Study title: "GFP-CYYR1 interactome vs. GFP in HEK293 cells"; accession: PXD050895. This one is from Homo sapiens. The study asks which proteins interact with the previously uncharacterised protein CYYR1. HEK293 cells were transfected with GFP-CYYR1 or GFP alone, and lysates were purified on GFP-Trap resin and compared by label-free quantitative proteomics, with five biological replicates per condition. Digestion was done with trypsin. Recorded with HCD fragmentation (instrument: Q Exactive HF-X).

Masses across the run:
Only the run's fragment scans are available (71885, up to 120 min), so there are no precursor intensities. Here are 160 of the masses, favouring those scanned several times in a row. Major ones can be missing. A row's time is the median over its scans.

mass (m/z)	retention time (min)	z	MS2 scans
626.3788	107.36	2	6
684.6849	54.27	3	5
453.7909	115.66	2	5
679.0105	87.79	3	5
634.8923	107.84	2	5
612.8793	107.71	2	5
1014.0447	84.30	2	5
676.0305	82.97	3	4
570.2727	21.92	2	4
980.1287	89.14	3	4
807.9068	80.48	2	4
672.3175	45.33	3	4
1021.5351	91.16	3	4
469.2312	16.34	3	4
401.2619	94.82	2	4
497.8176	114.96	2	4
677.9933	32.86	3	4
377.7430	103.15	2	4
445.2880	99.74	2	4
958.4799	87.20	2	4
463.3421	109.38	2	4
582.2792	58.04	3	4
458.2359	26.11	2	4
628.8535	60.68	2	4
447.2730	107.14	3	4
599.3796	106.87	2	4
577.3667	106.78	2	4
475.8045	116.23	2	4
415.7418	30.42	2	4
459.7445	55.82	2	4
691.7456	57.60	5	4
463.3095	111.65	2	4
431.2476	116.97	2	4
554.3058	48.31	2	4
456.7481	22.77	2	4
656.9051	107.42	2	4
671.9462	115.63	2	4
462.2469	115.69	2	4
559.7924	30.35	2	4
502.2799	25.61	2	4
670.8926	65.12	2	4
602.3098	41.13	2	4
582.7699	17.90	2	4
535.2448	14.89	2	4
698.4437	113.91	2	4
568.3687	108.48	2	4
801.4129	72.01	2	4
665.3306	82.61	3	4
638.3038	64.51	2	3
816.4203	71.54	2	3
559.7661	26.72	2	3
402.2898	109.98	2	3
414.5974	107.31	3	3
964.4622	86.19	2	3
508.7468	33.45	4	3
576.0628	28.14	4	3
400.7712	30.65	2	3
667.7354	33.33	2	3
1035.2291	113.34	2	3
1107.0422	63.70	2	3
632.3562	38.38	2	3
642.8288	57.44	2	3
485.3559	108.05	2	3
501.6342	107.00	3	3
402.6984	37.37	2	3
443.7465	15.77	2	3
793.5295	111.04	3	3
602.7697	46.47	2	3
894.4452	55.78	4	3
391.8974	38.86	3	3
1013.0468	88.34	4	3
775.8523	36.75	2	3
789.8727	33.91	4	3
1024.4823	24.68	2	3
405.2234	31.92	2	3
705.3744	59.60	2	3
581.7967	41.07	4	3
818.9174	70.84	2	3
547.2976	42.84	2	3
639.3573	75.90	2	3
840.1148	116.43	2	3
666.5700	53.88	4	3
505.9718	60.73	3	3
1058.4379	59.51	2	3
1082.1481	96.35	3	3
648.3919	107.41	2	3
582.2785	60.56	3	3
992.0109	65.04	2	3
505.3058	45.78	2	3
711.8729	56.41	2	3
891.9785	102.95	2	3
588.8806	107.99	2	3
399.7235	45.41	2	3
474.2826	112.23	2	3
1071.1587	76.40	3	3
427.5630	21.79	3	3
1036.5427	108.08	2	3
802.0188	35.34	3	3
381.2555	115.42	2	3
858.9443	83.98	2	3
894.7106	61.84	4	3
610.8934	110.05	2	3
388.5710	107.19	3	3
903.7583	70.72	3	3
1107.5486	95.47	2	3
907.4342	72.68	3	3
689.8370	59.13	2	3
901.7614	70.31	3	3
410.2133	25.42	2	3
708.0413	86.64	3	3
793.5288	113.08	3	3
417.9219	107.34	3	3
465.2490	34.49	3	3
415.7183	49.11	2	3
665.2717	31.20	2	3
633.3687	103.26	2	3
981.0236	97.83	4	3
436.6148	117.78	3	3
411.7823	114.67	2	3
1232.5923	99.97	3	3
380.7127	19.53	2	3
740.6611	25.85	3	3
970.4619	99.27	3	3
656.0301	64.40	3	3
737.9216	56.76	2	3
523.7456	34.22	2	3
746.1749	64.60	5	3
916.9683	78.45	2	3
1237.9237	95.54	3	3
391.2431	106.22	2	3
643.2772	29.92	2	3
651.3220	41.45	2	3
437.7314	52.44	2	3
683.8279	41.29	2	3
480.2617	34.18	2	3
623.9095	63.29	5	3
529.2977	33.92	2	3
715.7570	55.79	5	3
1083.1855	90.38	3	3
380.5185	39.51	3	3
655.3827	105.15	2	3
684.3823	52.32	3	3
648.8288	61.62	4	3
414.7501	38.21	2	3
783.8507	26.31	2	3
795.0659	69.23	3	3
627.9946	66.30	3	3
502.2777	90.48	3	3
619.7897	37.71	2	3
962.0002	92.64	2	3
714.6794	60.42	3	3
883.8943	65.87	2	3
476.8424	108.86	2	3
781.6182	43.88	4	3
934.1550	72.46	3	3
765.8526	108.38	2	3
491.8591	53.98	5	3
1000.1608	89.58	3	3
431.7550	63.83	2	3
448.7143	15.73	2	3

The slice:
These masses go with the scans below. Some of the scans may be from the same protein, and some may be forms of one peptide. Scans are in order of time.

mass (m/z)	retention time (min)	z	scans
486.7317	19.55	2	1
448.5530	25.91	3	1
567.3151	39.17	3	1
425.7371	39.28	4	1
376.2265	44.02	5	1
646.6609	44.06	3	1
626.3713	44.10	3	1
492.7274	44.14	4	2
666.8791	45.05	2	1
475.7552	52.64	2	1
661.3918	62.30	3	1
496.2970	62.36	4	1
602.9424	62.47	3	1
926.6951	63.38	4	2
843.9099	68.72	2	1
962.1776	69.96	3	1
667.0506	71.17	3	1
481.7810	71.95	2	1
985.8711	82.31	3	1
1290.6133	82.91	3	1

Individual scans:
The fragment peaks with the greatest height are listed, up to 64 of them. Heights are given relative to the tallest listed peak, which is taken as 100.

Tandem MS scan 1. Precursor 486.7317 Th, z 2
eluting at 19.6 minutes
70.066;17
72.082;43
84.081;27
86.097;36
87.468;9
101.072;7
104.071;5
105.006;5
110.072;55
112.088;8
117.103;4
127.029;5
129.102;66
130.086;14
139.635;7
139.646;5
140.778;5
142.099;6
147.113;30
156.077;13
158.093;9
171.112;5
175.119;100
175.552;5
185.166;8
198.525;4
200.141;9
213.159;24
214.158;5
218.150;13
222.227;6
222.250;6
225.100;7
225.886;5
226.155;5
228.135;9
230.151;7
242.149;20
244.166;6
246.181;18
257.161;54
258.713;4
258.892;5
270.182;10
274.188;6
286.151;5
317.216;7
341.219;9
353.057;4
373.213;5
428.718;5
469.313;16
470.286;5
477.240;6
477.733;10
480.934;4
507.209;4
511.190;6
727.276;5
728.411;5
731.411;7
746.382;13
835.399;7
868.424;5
ID: HSDGNLCVK
Match probability: 95%
Also possible: none
Protein: Signal recognition particle 9 kDa protein (SRP9, P49458)
Peak labels:
129.102  y1-H2O
110.072  H immonium
72.082  V immonium
86.097  L/I immonium
147.113  y1
84.081  K-NH3 immonium
246.181  y2
130.086  y1-NH3
225.100  b2
835.399  y8
511.190  b5
727.276  b7

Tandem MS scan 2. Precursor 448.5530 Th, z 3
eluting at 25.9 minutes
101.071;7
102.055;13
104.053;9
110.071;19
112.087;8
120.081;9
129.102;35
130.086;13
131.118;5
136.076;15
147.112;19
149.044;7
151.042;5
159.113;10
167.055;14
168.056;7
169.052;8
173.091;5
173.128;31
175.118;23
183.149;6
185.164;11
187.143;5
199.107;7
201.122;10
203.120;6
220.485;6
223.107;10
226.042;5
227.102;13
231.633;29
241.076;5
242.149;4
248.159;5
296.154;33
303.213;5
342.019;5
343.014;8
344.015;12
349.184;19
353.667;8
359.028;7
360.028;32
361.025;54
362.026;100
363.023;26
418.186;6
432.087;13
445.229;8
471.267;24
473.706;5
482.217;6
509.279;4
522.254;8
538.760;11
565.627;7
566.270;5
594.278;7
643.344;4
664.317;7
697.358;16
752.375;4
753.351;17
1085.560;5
ID: (-17.03)-QRLQEDEMRR
Match probability: 99%
Also possible: none
Protein: UBX domain-containing protein 1 (UBXN1, Q04323)
Peak labels:
296.154  y4++
231.633  y3++
175.118  y1
753.351  b6
102.055  E immonium
538.760  y8++
104.053  M immonium
353.667  y5++
112.087  R-NH3 immonium
445.229  y3-NH3
101.071  Q immonium
418.186  y6++
482.217  y7++
473.706  y7-NH3++
509.279  b4

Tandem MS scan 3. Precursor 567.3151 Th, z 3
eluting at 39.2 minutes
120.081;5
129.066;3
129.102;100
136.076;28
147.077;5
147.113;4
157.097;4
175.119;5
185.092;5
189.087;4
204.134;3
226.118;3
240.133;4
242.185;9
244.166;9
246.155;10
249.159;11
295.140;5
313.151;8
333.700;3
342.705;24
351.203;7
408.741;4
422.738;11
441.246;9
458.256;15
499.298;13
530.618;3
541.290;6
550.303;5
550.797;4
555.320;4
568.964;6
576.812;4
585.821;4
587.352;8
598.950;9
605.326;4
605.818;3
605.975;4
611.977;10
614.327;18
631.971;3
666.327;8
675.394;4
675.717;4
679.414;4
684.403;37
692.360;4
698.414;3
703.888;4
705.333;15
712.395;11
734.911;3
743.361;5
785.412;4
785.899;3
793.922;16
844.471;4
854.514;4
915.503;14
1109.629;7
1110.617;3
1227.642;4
ID: IYQRAFGGQSLKFGK
Match probability: 90%
Also possible: none
Protein: Succinate dehydrogenase [ubiquinone] flavoprotein subunit, mitochondrial (SDHA, P31040)
Peak labels:
129.102  y1-H2O
136.076  Y immonium
793.922  y14++
249.159  a2
712.395  y13++
351.203  y3
120.081  F immonium
785.412  y14-NH3++
147.113  y1
679.414  y6
204.134  y2
Further peaks fit a co-eluting peptide: LKPPTLIHGQAPSAGLPSQKPK/4 at m/z 567.08, with b2 242.185, y2 244.166, y5 587.352, y6 684.403, y8 854.514, y11 1109.629

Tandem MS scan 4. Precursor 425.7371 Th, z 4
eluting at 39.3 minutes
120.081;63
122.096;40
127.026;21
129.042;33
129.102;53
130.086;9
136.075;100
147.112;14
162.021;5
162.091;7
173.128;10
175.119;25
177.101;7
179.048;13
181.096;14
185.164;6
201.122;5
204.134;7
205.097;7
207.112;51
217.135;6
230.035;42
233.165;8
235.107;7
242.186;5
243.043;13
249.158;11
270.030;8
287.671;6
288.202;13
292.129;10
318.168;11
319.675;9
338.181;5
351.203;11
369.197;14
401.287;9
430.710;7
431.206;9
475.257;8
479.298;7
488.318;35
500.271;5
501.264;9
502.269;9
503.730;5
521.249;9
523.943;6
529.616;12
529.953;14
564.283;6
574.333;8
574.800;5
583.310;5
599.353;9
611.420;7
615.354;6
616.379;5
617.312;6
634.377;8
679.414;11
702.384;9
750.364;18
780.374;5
The same neutral mass as scan 3, at another charge and at about the same time. The peaks in common include that scan's y1, y2, y3 and y6.
ID: IYQRAFGGQSLKFGK
Match probability: 99%
Also possible: none
Protein: Succinate dehydrogenase [ubiquinone] flavoprotein subunit, mitochondrial (SDHA, P31040)
Peak labels:
136.075  Y immonium
120.081  F immonium
129.102  y1-H2O
529.953  y14+++ M+1
147.112  y1
529.616  y14+++
249.158  a2
351.203  y3
679.414  y6
130.086  y1-NH3
479.298  y4
204.134  y2

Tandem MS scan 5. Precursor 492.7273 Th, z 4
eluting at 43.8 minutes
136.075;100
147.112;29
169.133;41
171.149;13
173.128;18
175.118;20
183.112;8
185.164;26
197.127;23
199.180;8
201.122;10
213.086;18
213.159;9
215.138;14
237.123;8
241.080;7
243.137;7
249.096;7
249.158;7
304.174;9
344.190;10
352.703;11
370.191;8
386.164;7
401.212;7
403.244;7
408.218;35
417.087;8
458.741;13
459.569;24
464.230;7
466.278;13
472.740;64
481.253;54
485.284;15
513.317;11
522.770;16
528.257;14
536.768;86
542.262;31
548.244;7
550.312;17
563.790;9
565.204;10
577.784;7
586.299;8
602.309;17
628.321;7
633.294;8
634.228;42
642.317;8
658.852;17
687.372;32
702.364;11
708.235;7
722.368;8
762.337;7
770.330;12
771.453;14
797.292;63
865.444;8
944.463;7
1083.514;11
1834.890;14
ID: no reliable match

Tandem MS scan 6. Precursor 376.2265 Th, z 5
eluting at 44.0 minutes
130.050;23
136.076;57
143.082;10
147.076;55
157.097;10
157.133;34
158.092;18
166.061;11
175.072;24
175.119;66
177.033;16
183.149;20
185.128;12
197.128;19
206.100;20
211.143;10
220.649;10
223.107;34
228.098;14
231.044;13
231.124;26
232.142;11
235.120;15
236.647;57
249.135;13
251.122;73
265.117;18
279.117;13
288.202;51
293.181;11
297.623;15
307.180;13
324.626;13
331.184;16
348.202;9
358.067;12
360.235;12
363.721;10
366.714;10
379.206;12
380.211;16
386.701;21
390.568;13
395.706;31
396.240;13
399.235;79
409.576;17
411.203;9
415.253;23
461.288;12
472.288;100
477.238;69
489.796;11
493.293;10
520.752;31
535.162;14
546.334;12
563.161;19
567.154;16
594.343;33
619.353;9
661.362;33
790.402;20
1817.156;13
ID: KHPLHLLIPHGAFQIR
Match probability: 90%
Also possible: none
Protein: RNA ligase 1 (RLIG1, Q8N999)
Peak labels:
399.235  y3-NH3
175.119  y1
288.202  y2
415.253  b11+++
158.092  y1-NH3
249.135  b2-NH3
396.240  b10+++
307.180  b5++
363.721  b6++

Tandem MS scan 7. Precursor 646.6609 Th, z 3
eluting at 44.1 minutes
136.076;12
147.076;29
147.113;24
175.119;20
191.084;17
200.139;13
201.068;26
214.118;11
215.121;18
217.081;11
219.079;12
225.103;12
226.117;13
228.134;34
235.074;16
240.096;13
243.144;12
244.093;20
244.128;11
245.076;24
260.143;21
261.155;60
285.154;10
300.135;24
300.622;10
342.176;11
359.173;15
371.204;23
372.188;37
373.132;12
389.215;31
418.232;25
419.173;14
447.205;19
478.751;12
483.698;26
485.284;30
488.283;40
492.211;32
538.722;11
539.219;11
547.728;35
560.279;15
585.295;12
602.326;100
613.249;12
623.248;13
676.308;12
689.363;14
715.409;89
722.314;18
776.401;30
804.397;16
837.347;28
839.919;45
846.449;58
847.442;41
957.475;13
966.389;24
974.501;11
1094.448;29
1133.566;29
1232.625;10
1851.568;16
ID: KMPCVFVTEVKEEPSSK
Match probability: 90%
Also possible: none
Protein: RNA ligase 1 (RLIG1, Q8N999)
Peak labels:
839.919  y15++
1133.566  y10
418.232  y4
147.113  y1
260.143  b2
804.397  y7
560.279  y15+++
676.308  y6
1232.625  y11
Further peaks fit a co-eluting peptide: MSM(+15.99)KEVDEQMLNVQNK/3 at m/z 647.30, with b2 219.079, y2 261.155, y3 389.215, y4 488.283, y5 602.326, b5 623.248, y6 715.409, b6 722.314, b7 837.347, y7 846.449, b8 966.389, y8 974.501, b9 1094.448

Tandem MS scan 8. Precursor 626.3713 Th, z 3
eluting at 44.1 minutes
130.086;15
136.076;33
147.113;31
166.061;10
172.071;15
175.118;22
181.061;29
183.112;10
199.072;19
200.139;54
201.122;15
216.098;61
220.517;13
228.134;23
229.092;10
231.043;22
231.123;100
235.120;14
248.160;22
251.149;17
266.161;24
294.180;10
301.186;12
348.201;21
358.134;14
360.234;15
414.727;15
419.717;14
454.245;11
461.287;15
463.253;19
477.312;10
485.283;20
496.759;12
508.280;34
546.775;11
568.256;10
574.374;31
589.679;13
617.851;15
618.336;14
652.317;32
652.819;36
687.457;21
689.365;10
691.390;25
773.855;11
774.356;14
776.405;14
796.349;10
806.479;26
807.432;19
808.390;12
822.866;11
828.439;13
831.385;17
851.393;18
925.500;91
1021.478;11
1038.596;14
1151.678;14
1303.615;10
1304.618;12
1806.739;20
ID: KHPLHLLIPHGAFQIR
Match probability: 90%
Also possible: none
Protein: RNA ligase 1 (RLIG1, Q8N999)
Peak labels:
925.500  y8
806.479  y14++
691.390  y6
266.161  b2
175.118  y1
463.253  y8++
414.727  y7++
1151.678  y10
1038.596  y9
828.439  y7

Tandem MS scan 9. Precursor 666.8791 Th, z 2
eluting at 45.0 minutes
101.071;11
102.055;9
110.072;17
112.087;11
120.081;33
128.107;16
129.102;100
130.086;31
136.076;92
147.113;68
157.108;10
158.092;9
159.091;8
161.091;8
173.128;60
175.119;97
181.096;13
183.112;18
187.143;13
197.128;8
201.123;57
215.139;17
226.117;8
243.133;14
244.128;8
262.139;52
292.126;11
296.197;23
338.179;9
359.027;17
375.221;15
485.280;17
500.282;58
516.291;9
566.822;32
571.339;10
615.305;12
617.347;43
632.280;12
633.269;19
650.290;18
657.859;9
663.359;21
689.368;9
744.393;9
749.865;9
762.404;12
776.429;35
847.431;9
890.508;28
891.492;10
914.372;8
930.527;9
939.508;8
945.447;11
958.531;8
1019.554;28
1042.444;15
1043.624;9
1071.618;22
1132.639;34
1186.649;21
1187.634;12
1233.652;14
ID: VTLEYRPVIDK
Match probability: 99%
Also possible: none
Protein: Succinate dehydrogenase [ubiquinone] flavoprotein subunit, mitochondrial (SDHA, P31040)
Peak labels:
129.102  y1-H2O
136.076  Y immonium
147.113  y1
173.128  a2
201.123  b2
262.139  y2
617.347  y10++
1132.639  y9
566.822  y9++
130.086  y1-NH3
890.508  y7
1019.554  y8
296.197  b3-H2O
1071.618  b9
1186.649  b10
183.112  b2-H2O
215.139  int(TL)
375.221  y3
243.133  int(LE)
187.143  int(TL-CO)
762.404  b6
112.087  R-NH3 immonium
571.339  y5
744.393  b6-H2O
102.055  E immonium
1043.624  a9
958.531  b8
197.128  int(PV)
244.128  y2-H2O
Further peaks fit a co-eluting peptide: RPYVFIYNSDKDPVER/3 at m/z 666.67, with y1 175.119, y4 500.282, b4 516.291, y5 615.305, b5 663.359, b7 939.508

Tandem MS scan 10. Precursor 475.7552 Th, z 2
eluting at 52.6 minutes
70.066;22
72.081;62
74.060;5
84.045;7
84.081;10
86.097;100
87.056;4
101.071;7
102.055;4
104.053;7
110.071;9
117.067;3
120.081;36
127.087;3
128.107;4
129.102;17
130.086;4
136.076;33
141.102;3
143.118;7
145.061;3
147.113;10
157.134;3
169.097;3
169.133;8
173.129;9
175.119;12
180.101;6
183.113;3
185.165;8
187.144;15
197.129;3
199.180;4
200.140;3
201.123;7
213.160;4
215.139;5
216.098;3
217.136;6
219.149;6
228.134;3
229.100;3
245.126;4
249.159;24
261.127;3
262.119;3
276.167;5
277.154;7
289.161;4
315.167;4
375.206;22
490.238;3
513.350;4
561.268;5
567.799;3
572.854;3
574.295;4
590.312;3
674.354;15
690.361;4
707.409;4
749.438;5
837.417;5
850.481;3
ID: LYLADPMK
Match probability: 99%
Also possible: none
Protein: Signal recognition particle 9 kDa protein (SRP9, P49458)
Peak labels:
86.097  L/I immonium
136.076  Y immonium
249.159  a2
70.066  P immonium
375.206  y3
129.102  y1-H2O
674.354  y6
147.113  y1
84.081  K-NH3 immonium
104.053  M immonium
277.154  b2
561.268  y5
837.417  y7
130.086  y1-NH3
229.100  int(PM)
261.127  y2-NH3
490.238  y4

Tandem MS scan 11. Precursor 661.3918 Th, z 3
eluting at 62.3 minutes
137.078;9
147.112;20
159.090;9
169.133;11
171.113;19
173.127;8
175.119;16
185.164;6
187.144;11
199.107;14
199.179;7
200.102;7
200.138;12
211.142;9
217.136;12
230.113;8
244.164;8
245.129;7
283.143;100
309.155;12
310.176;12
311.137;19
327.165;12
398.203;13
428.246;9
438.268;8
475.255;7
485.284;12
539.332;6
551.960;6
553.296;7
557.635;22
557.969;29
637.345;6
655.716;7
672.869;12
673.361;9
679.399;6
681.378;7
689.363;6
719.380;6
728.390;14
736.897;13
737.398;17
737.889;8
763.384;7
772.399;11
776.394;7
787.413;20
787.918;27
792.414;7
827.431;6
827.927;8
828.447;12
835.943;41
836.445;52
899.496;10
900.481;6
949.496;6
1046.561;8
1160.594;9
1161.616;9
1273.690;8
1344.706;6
ID: RGGGLRLPLLPPESPGPLR
Match probability: 60%
Also possible: none
Protein: Protein scribble homolog (SCRIB, Q14160), if the peptide is right
Peak labels:
737.398  y7-H2O
175.119  y1
475.255  y9++
655.716  prec-NH3+++
539.332  y5
949.496  y9
Further peaks fit a co-eluting peptide: YFPTQALNFAFKDKYK/3 at m/z 661.01, with y1 147.112, y2 310.176, b2 311.137, y3 438.268, y4 553.296, y7 899.496, y8 1046.561, y10 1273.690

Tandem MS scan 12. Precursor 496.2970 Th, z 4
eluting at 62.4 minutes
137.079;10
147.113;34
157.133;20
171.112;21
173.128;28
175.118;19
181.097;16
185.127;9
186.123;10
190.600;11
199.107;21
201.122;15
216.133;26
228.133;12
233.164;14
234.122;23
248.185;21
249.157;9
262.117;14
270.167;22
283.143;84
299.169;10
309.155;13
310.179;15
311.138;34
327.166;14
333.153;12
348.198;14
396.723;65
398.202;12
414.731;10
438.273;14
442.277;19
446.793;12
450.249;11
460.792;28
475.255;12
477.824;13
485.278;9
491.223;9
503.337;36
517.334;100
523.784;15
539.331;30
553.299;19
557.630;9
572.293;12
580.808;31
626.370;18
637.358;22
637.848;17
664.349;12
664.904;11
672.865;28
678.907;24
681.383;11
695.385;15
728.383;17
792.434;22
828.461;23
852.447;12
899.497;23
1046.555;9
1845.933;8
ID: RGGGLRLPLLPPESPGPLR
Match probability: 90%
Also possible: none
Protein: Protein scribble homolog (SCRIB, Q14160)
Peak labels:
517.334  b10++
539.331  y5
460.792  b9++
678.907  b13++
270.167  y5++
175.118  y1
442.277  y4
626.370  y6
852.447  y8
475.255  y9++
228.133  int(GGL)
Further peaks fit a co-eluting peptide: YFPTQALNFAFKDKYK/4 at m/z 496.01, with y1 147.113, b2 311.138, y3 438.273, y4 553.299, y6 828.461, y7 899.497

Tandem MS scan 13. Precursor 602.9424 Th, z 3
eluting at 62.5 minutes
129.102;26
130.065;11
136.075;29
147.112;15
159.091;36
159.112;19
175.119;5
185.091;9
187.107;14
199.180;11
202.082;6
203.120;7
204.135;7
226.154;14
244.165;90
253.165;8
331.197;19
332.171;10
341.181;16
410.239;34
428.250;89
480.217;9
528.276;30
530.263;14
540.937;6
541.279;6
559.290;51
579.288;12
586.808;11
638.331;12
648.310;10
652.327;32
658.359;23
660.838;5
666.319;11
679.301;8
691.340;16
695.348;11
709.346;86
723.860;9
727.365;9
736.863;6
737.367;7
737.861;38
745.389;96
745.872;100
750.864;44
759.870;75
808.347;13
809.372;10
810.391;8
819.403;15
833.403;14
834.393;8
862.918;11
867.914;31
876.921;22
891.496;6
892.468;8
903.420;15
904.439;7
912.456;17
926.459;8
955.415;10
ID: HNDLVSWFEDCKEGK
Match probability: 90%
Also possible: none
Protein: RNA ligase 1 (RLIG1, Q8N999)
Peak labels:
159.091  W immonium
129.102  y1-H2O
147.112  y1
187.107  y2-NH3
808.347  y7
579.288  b5
666.319  b6
955.415  y8
648.310  b6-H2O
480.217  b4
679.301  y6
834.393  b7-H2O
204.135  y2

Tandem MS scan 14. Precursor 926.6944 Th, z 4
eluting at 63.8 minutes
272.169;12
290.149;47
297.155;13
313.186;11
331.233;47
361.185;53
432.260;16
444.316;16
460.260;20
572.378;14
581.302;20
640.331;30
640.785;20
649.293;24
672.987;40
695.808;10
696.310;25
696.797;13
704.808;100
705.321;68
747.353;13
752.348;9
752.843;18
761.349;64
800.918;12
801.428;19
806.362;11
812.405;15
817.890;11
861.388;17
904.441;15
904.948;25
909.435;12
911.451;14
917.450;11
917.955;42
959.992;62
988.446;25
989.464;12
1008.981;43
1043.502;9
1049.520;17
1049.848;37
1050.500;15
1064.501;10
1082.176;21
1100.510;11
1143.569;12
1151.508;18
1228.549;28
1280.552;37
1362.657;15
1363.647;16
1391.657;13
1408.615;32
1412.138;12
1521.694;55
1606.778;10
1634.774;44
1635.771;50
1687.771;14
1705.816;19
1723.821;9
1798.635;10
ID: AFAAVPTSHPPEDAPAQPPTPGPAAS(+79.97)PEQLSFRER
Match probability: 80%
Also possible: none
Protein: Protein scribble homolog (SCRIB, Q14160), if the peptide is right
Peak labels:
959.992  y18-H3PO4++
361.185  b4
290.149  b3
1008.981  y18++
672.987  y18+++
1082.176  y30+++
460.260  b5
581.302  y9++
861.388  y15++
432.260  a5
812.405  y15-H3PO4++
1362.657  y26-H3PO4++
911.451  y17-H3PO4++
1391.657  b14
297.155  int(PAQ)
1143.569  y9-H2O
1064.501  y19-NH3++

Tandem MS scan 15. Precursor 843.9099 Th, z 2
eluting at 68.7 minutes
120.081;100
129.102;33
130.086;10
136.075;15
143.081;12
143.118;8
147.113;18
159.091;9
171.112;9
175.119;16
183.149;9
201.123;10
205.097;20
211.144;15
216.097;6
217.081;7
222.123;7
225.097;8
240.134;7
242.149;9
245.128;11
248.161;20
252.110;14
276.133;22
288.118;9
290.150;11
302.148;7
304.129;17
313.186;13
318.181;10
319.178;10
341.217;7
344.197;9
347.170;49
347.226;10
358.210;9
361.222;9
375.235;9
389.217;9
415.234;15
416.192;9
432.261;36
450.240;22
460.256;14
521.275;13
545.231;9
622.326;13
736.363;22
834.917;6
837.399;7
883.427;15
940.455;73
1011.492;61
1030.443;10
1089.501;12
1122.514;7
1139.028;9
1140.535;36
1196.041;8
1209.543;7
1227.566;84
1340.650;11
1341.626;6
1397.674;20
ID: AAFGLSEAGFNTACVTK
Match probability: 99%
Also possible: none
Protein: Succinate dehydrogenase [ubiquinone] flavoprotein subunit, mitochondrial (SDHA, P31040)
Peak labels:
120.081  F immonium
1227.566  y12
940.455  y9
1011.492  y10
347.170  b4
1140.535  y11
432.261  a5
129.102  y1-H2O
276.133  int(AFG)
450.240  y4
736.363  y7
248.161  y2
1397.674  y14
205.097  int(FG)
147.113  y1
883.427  y8
460.256  b5
622.326  y6
521.275  y5
143.081  b2
1340.650  y13
290.150  b3
347.226  y3
201.123  int(LS)
319.178  a4
318.181  int(FGL)
130.086  y1-NH3
389.217  int(AFGL)
171.112  int(GL)
288.118  int(SEA)
143.118  int(GL-CO)
217.081  int(SE)
216.097  int(NT)

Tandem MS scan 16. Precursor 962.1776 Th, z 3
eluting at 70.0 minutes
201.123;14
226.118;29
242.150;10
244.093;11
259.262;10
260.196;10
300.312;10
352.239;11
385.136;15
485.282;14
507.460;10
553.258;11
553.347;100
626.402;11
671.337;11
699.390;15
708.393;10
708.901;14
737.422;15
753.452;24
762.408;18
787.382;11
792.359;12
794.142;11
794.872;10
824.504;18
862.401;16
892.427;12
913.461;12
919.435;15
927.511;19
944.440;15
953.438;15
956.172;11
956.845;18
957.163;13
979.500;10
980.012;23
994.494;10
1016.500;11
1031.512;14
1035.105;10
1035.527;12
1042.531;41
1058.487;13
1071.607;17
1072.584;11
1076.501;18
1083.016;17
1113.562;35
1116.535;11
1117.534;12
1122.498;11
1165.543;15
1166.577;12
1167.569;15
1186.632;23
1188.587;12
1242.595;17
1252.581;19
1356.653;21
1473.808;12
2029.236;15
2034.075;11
Against scan 9, the neutral mass is about 1551.77 Da heavier. Shared peaks include that scan's b2, b6, b9 and b10.
ID: VTLEYRPVIDKTLNEADCATVPPAIR
Match probability: 99%
Also possible: none
Protein: Succinate dehydrogenase [ubiquinone] flavoprotein subunit, mitochondrial (SDHA, P31040)
Peak labels:
553.347  y5
1042.531  y10
1113.562  y11
753.452  y7
1186.632  b10
1356.653  y13
927.511  y9
824.504  y8
762.408  b6
1242.595  y12
1071.607  b9
699.390  b12-H2O++
201.123  b2
708.901  b12++ M+1
1166.577  b21++
956.172  prec-H2O+++
708.393  b12++
979.500  b17++

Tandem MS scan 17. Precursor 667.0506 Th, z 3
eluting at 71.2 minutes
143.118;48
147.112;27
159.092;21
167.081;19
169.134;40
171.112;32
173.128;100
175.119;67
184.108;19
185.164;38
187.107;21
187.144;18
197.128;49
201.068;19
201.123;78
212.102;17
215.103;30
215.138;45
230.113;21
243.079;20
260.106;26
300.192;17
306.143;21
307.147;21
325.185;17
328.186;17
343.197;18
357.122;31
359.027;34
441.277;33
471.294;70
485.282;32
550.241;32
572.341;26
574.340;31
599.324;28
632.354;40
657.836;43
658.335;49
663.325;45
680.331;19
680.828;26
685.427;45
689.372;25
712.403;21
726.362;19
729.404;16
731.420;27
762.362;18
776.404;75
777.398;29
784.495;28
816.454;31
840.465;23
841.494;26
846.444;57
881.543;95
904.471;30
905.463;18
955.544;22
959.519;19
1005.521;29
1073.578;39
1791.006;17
ID: GIQKFPGINYPVLTPNLK
Match probability: 99%
Also possible: none
Protein: Hydroxymethylglutaryl-CoA lyase, mitochondrial (HMGCL, P35914)
Peak labels:
881.543  y8
471.294  y4
143.118  a2
685.427  y6
441.277  y8++
171.112  b2
574.340  b5
599.324  b11-H2O++
784.495  y7
147.112  y1
572.341  y5
841.494  b8
955.544  b9
325.185  int(PNL)

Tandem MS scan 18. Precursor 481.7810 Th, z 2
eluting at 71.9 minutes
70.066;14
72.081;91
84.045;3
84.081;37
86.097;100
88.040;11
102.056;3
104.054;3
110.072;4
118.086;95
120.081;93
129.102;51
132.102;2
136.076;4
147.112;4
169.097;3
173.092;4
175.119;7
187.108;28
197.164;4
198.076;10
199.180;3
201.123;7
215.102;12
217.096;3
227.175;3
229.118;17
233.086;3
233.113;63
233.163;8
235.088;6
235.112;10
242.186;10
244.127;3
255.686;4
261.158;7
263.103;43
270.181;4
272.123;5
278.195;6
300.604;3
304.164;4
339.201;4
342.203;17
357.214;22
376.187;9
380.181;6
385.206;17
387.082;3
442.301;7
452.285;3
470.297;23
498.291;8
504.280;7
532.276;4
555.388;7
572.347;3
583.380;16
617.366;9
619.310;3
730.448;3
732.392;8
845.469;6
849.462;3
ID: LKDIIFDV
Match probability: 99%
Also possible: none
Protein: RNA ligase 1 (RLIG1, Q8N999)
Peak labels:
86.097  L/I immonium
118.086  y1
120.081  F immonium
72.081  V immonium
233.113  y2
263.103  int(FD)
84.081  K-NH3 immonium
470.297  b4
357.214  b3
229.118  int(DI)
342.203  int(DII)
583.380  b5
215.102  y2-H2O
88.040  D immonium
242.186  b2
376.187  int(IFD)
233.163  int(IF-CO)
442.301  a4
555.388  a5
201.123  int(DI-CO)
261.158  int(IF)
845.469  b7
380.181  y3
339.201  b3-H2O
849.462  y7
452.285  b4-H2O
730.448  b6
227.175  int(II)
244.127  int(KD)
199.180  int(II-CO)

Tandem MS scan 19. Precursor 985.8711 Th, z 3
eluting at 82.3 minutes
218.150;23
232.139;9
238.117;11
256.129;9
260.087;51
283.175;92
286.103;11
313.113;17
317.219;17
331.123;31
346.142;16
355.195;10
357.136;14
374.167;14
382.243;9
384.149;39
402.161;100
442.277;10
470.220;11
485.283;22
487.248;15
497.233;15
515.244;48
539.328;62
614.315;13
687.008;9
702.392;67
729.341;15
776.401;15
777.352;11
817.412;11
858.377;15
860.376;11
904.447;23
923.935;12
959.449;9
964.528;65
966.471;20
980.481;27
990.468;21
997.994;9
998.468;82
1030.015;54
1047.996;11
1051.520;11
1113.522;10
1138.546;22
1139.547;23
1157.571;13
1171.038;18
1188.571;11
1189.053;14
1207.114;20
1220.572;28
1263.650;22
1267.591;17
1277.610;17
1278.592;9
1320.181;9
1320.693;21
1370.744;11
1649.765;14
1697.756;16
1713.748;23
ID: RAFSEADM(+15.99)ERPLQELGLVPSAVLIVAK
Match probability: 90%
Also possible: none
Protein: UBX domain-containing protein 1 (UBXN1, Q04323)
Peak labels:
1030.015  b18++
980.481  b17++
218.150  y2
1263.650  b23++
1320.693  b24++ M+1
1207.114  b22++
317.219  y3
1157.571  b21++
923.935  b16++
777.352  b7
1320.181  b24++
Further peaks fit a co-eluting peptide: SGDAAIVDMVPGKPM(+15.99)CVESFSDYPPLGR/3 at m/z 985.46, with y2 232.139, b3 260.087, b4 331.123, b5 402.161, y4 442.277, b6 515.244, y5 539.328, b7 614.315, y6 702.392, b8 729.341, b9 860.376, y8 904.447, b10 959.449, y9 1051.520, b12 1113.522, y10 1138.546, y11 1267.591, y15 1713.748

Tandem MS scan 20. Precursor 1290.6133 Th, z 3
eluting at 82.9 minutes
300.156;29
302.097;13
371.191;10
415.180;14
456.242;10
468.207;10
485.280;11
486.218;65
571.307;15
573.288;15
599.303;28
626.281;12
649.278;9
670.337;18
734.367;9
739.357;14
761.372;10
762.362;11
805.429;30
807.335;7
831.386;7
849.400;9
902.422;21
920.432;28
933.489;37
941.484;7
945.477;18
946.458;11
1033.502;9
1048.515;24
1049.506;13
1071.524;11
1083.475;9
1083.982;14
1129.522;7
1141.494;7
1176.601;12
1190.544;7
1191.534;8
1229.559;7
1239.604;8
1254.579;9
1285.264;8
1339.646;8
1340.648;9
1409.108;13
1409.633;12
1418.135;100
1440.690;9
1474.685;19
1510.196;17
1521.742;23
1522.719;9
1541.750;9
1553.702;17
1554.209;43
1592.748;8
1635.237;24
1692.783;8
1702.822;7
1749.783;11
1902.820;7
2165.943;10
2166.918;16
ID: ALDADIYSAIPTEKVDGTCCYVTTYKDQPYLWAR
Match probability: 90%
Also possible: none
Protein: RNA ligase 1 (RLIG1, Q8N999)
Peak labels:
486.218  b5
933.489  y7
805.429  y6
300.156  b3
599.303  b6
920.432  b9
1048.515  y8
902.422  b9-H2O
670.337  y10++
571.307  a6
415.180  int(LDAD)
302.097  int(DAD)
1176.601  y9
762.362  b7
468.207  b5-H2O
371.191  b4
456.242  int(PTEK)
849.400  b8
1340.648  y10 M+1
1033.502  b10
1440.690  y11
734.367  a7
1541.750  y12
1191.534  y20++
1339.646  y10
1692.783  y29++
831.386  b8-H2O
1702.822  b16

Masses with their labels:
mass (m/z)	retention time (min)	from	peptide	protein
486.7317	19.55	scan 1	HSDGNLCVK	SRP9
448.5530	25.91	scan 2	(-17.03)-QRLQEDEMRR	UBXN1
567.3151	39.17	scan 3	IYQRAFGGQSLKFGK	SDHA
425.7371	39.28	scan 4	IYQRAFGGQSLKFGK	SDHA
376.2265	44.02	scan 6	KHPLHLLIPHGAFQIR	RLIG1
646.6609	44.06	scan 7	KMPCVFVTEVKEEPSSK	RLIG1
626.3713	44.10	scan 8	KHPLHLLIPHGAFQIR	RLIG1
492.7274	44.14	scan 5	unknown	-
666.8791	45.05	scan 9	VTLEYRPVIDK	SDHA
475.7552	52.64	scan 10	LYLADPMK	SRP9
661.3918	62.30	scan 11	RGGGLRLPLLPPESPGPLR (uncertain)	SCRIB, if the peptide is right
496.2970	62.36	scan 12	RGGGLRLPLLPPESPGPLR	SCRIB
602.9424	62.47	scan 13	HNDLVSWFEDCKEGK	RLIG1
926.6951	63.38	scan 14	AFAAVPTSHPPEDAPAQPPTPGPAAS(+79.97)PEQLSFRER (uncertain)	SCRIB, if the peptide is right
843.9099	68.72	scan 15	AAFGLSEAGFNTACVTK	SDHA
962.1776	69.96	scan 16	VTLEYRPVIDKTLNEADCATVPPAIR	SDHA
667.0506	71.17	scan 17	GIQKFPGINYPVLTPNLK	HMGCL
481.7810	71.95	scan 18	LKDIIFDV	RLIG1
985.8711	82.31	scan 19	RAFSEADM(+15.99)ERPLQELGLVPSAVLIVAK	UBXN1
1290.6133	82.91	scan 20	ALDADIYSAIPTEKVDGTCCYVTTYKDQPYLWAR	RLIG1

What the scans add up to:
- Scans 1 and 10: 2 peptides of Signal recognition particle 9 kDa protein (SRP9, P49458). These scans cover residues 17-24 and 33-41 of its 86 residues.
- Scans 2 and 19: 2 peptides of UBX domain-containing protein 1 (UBXN1, Q04323). These scans cover residues 136-145 and 267-293 of its 297 residues.
- Scans 3, 4, 9, 15 and 16: 4 peptides of Succinate dehydrogenase [ubiquinone] flavoprotein subunit, mitochondrial (SDHA, P31040). These scans cover residues 76-92, 168-182 and 637-662 of its 664 residues.
- Scans 6, 7, 8, 13, 18 and 20: 5 peptides of RNA ligase 1 (RLIG1, Q8N999). These scans cover residues 10-26, 44-77, 212-227, 234-248 and 318-325 of its 325 residues.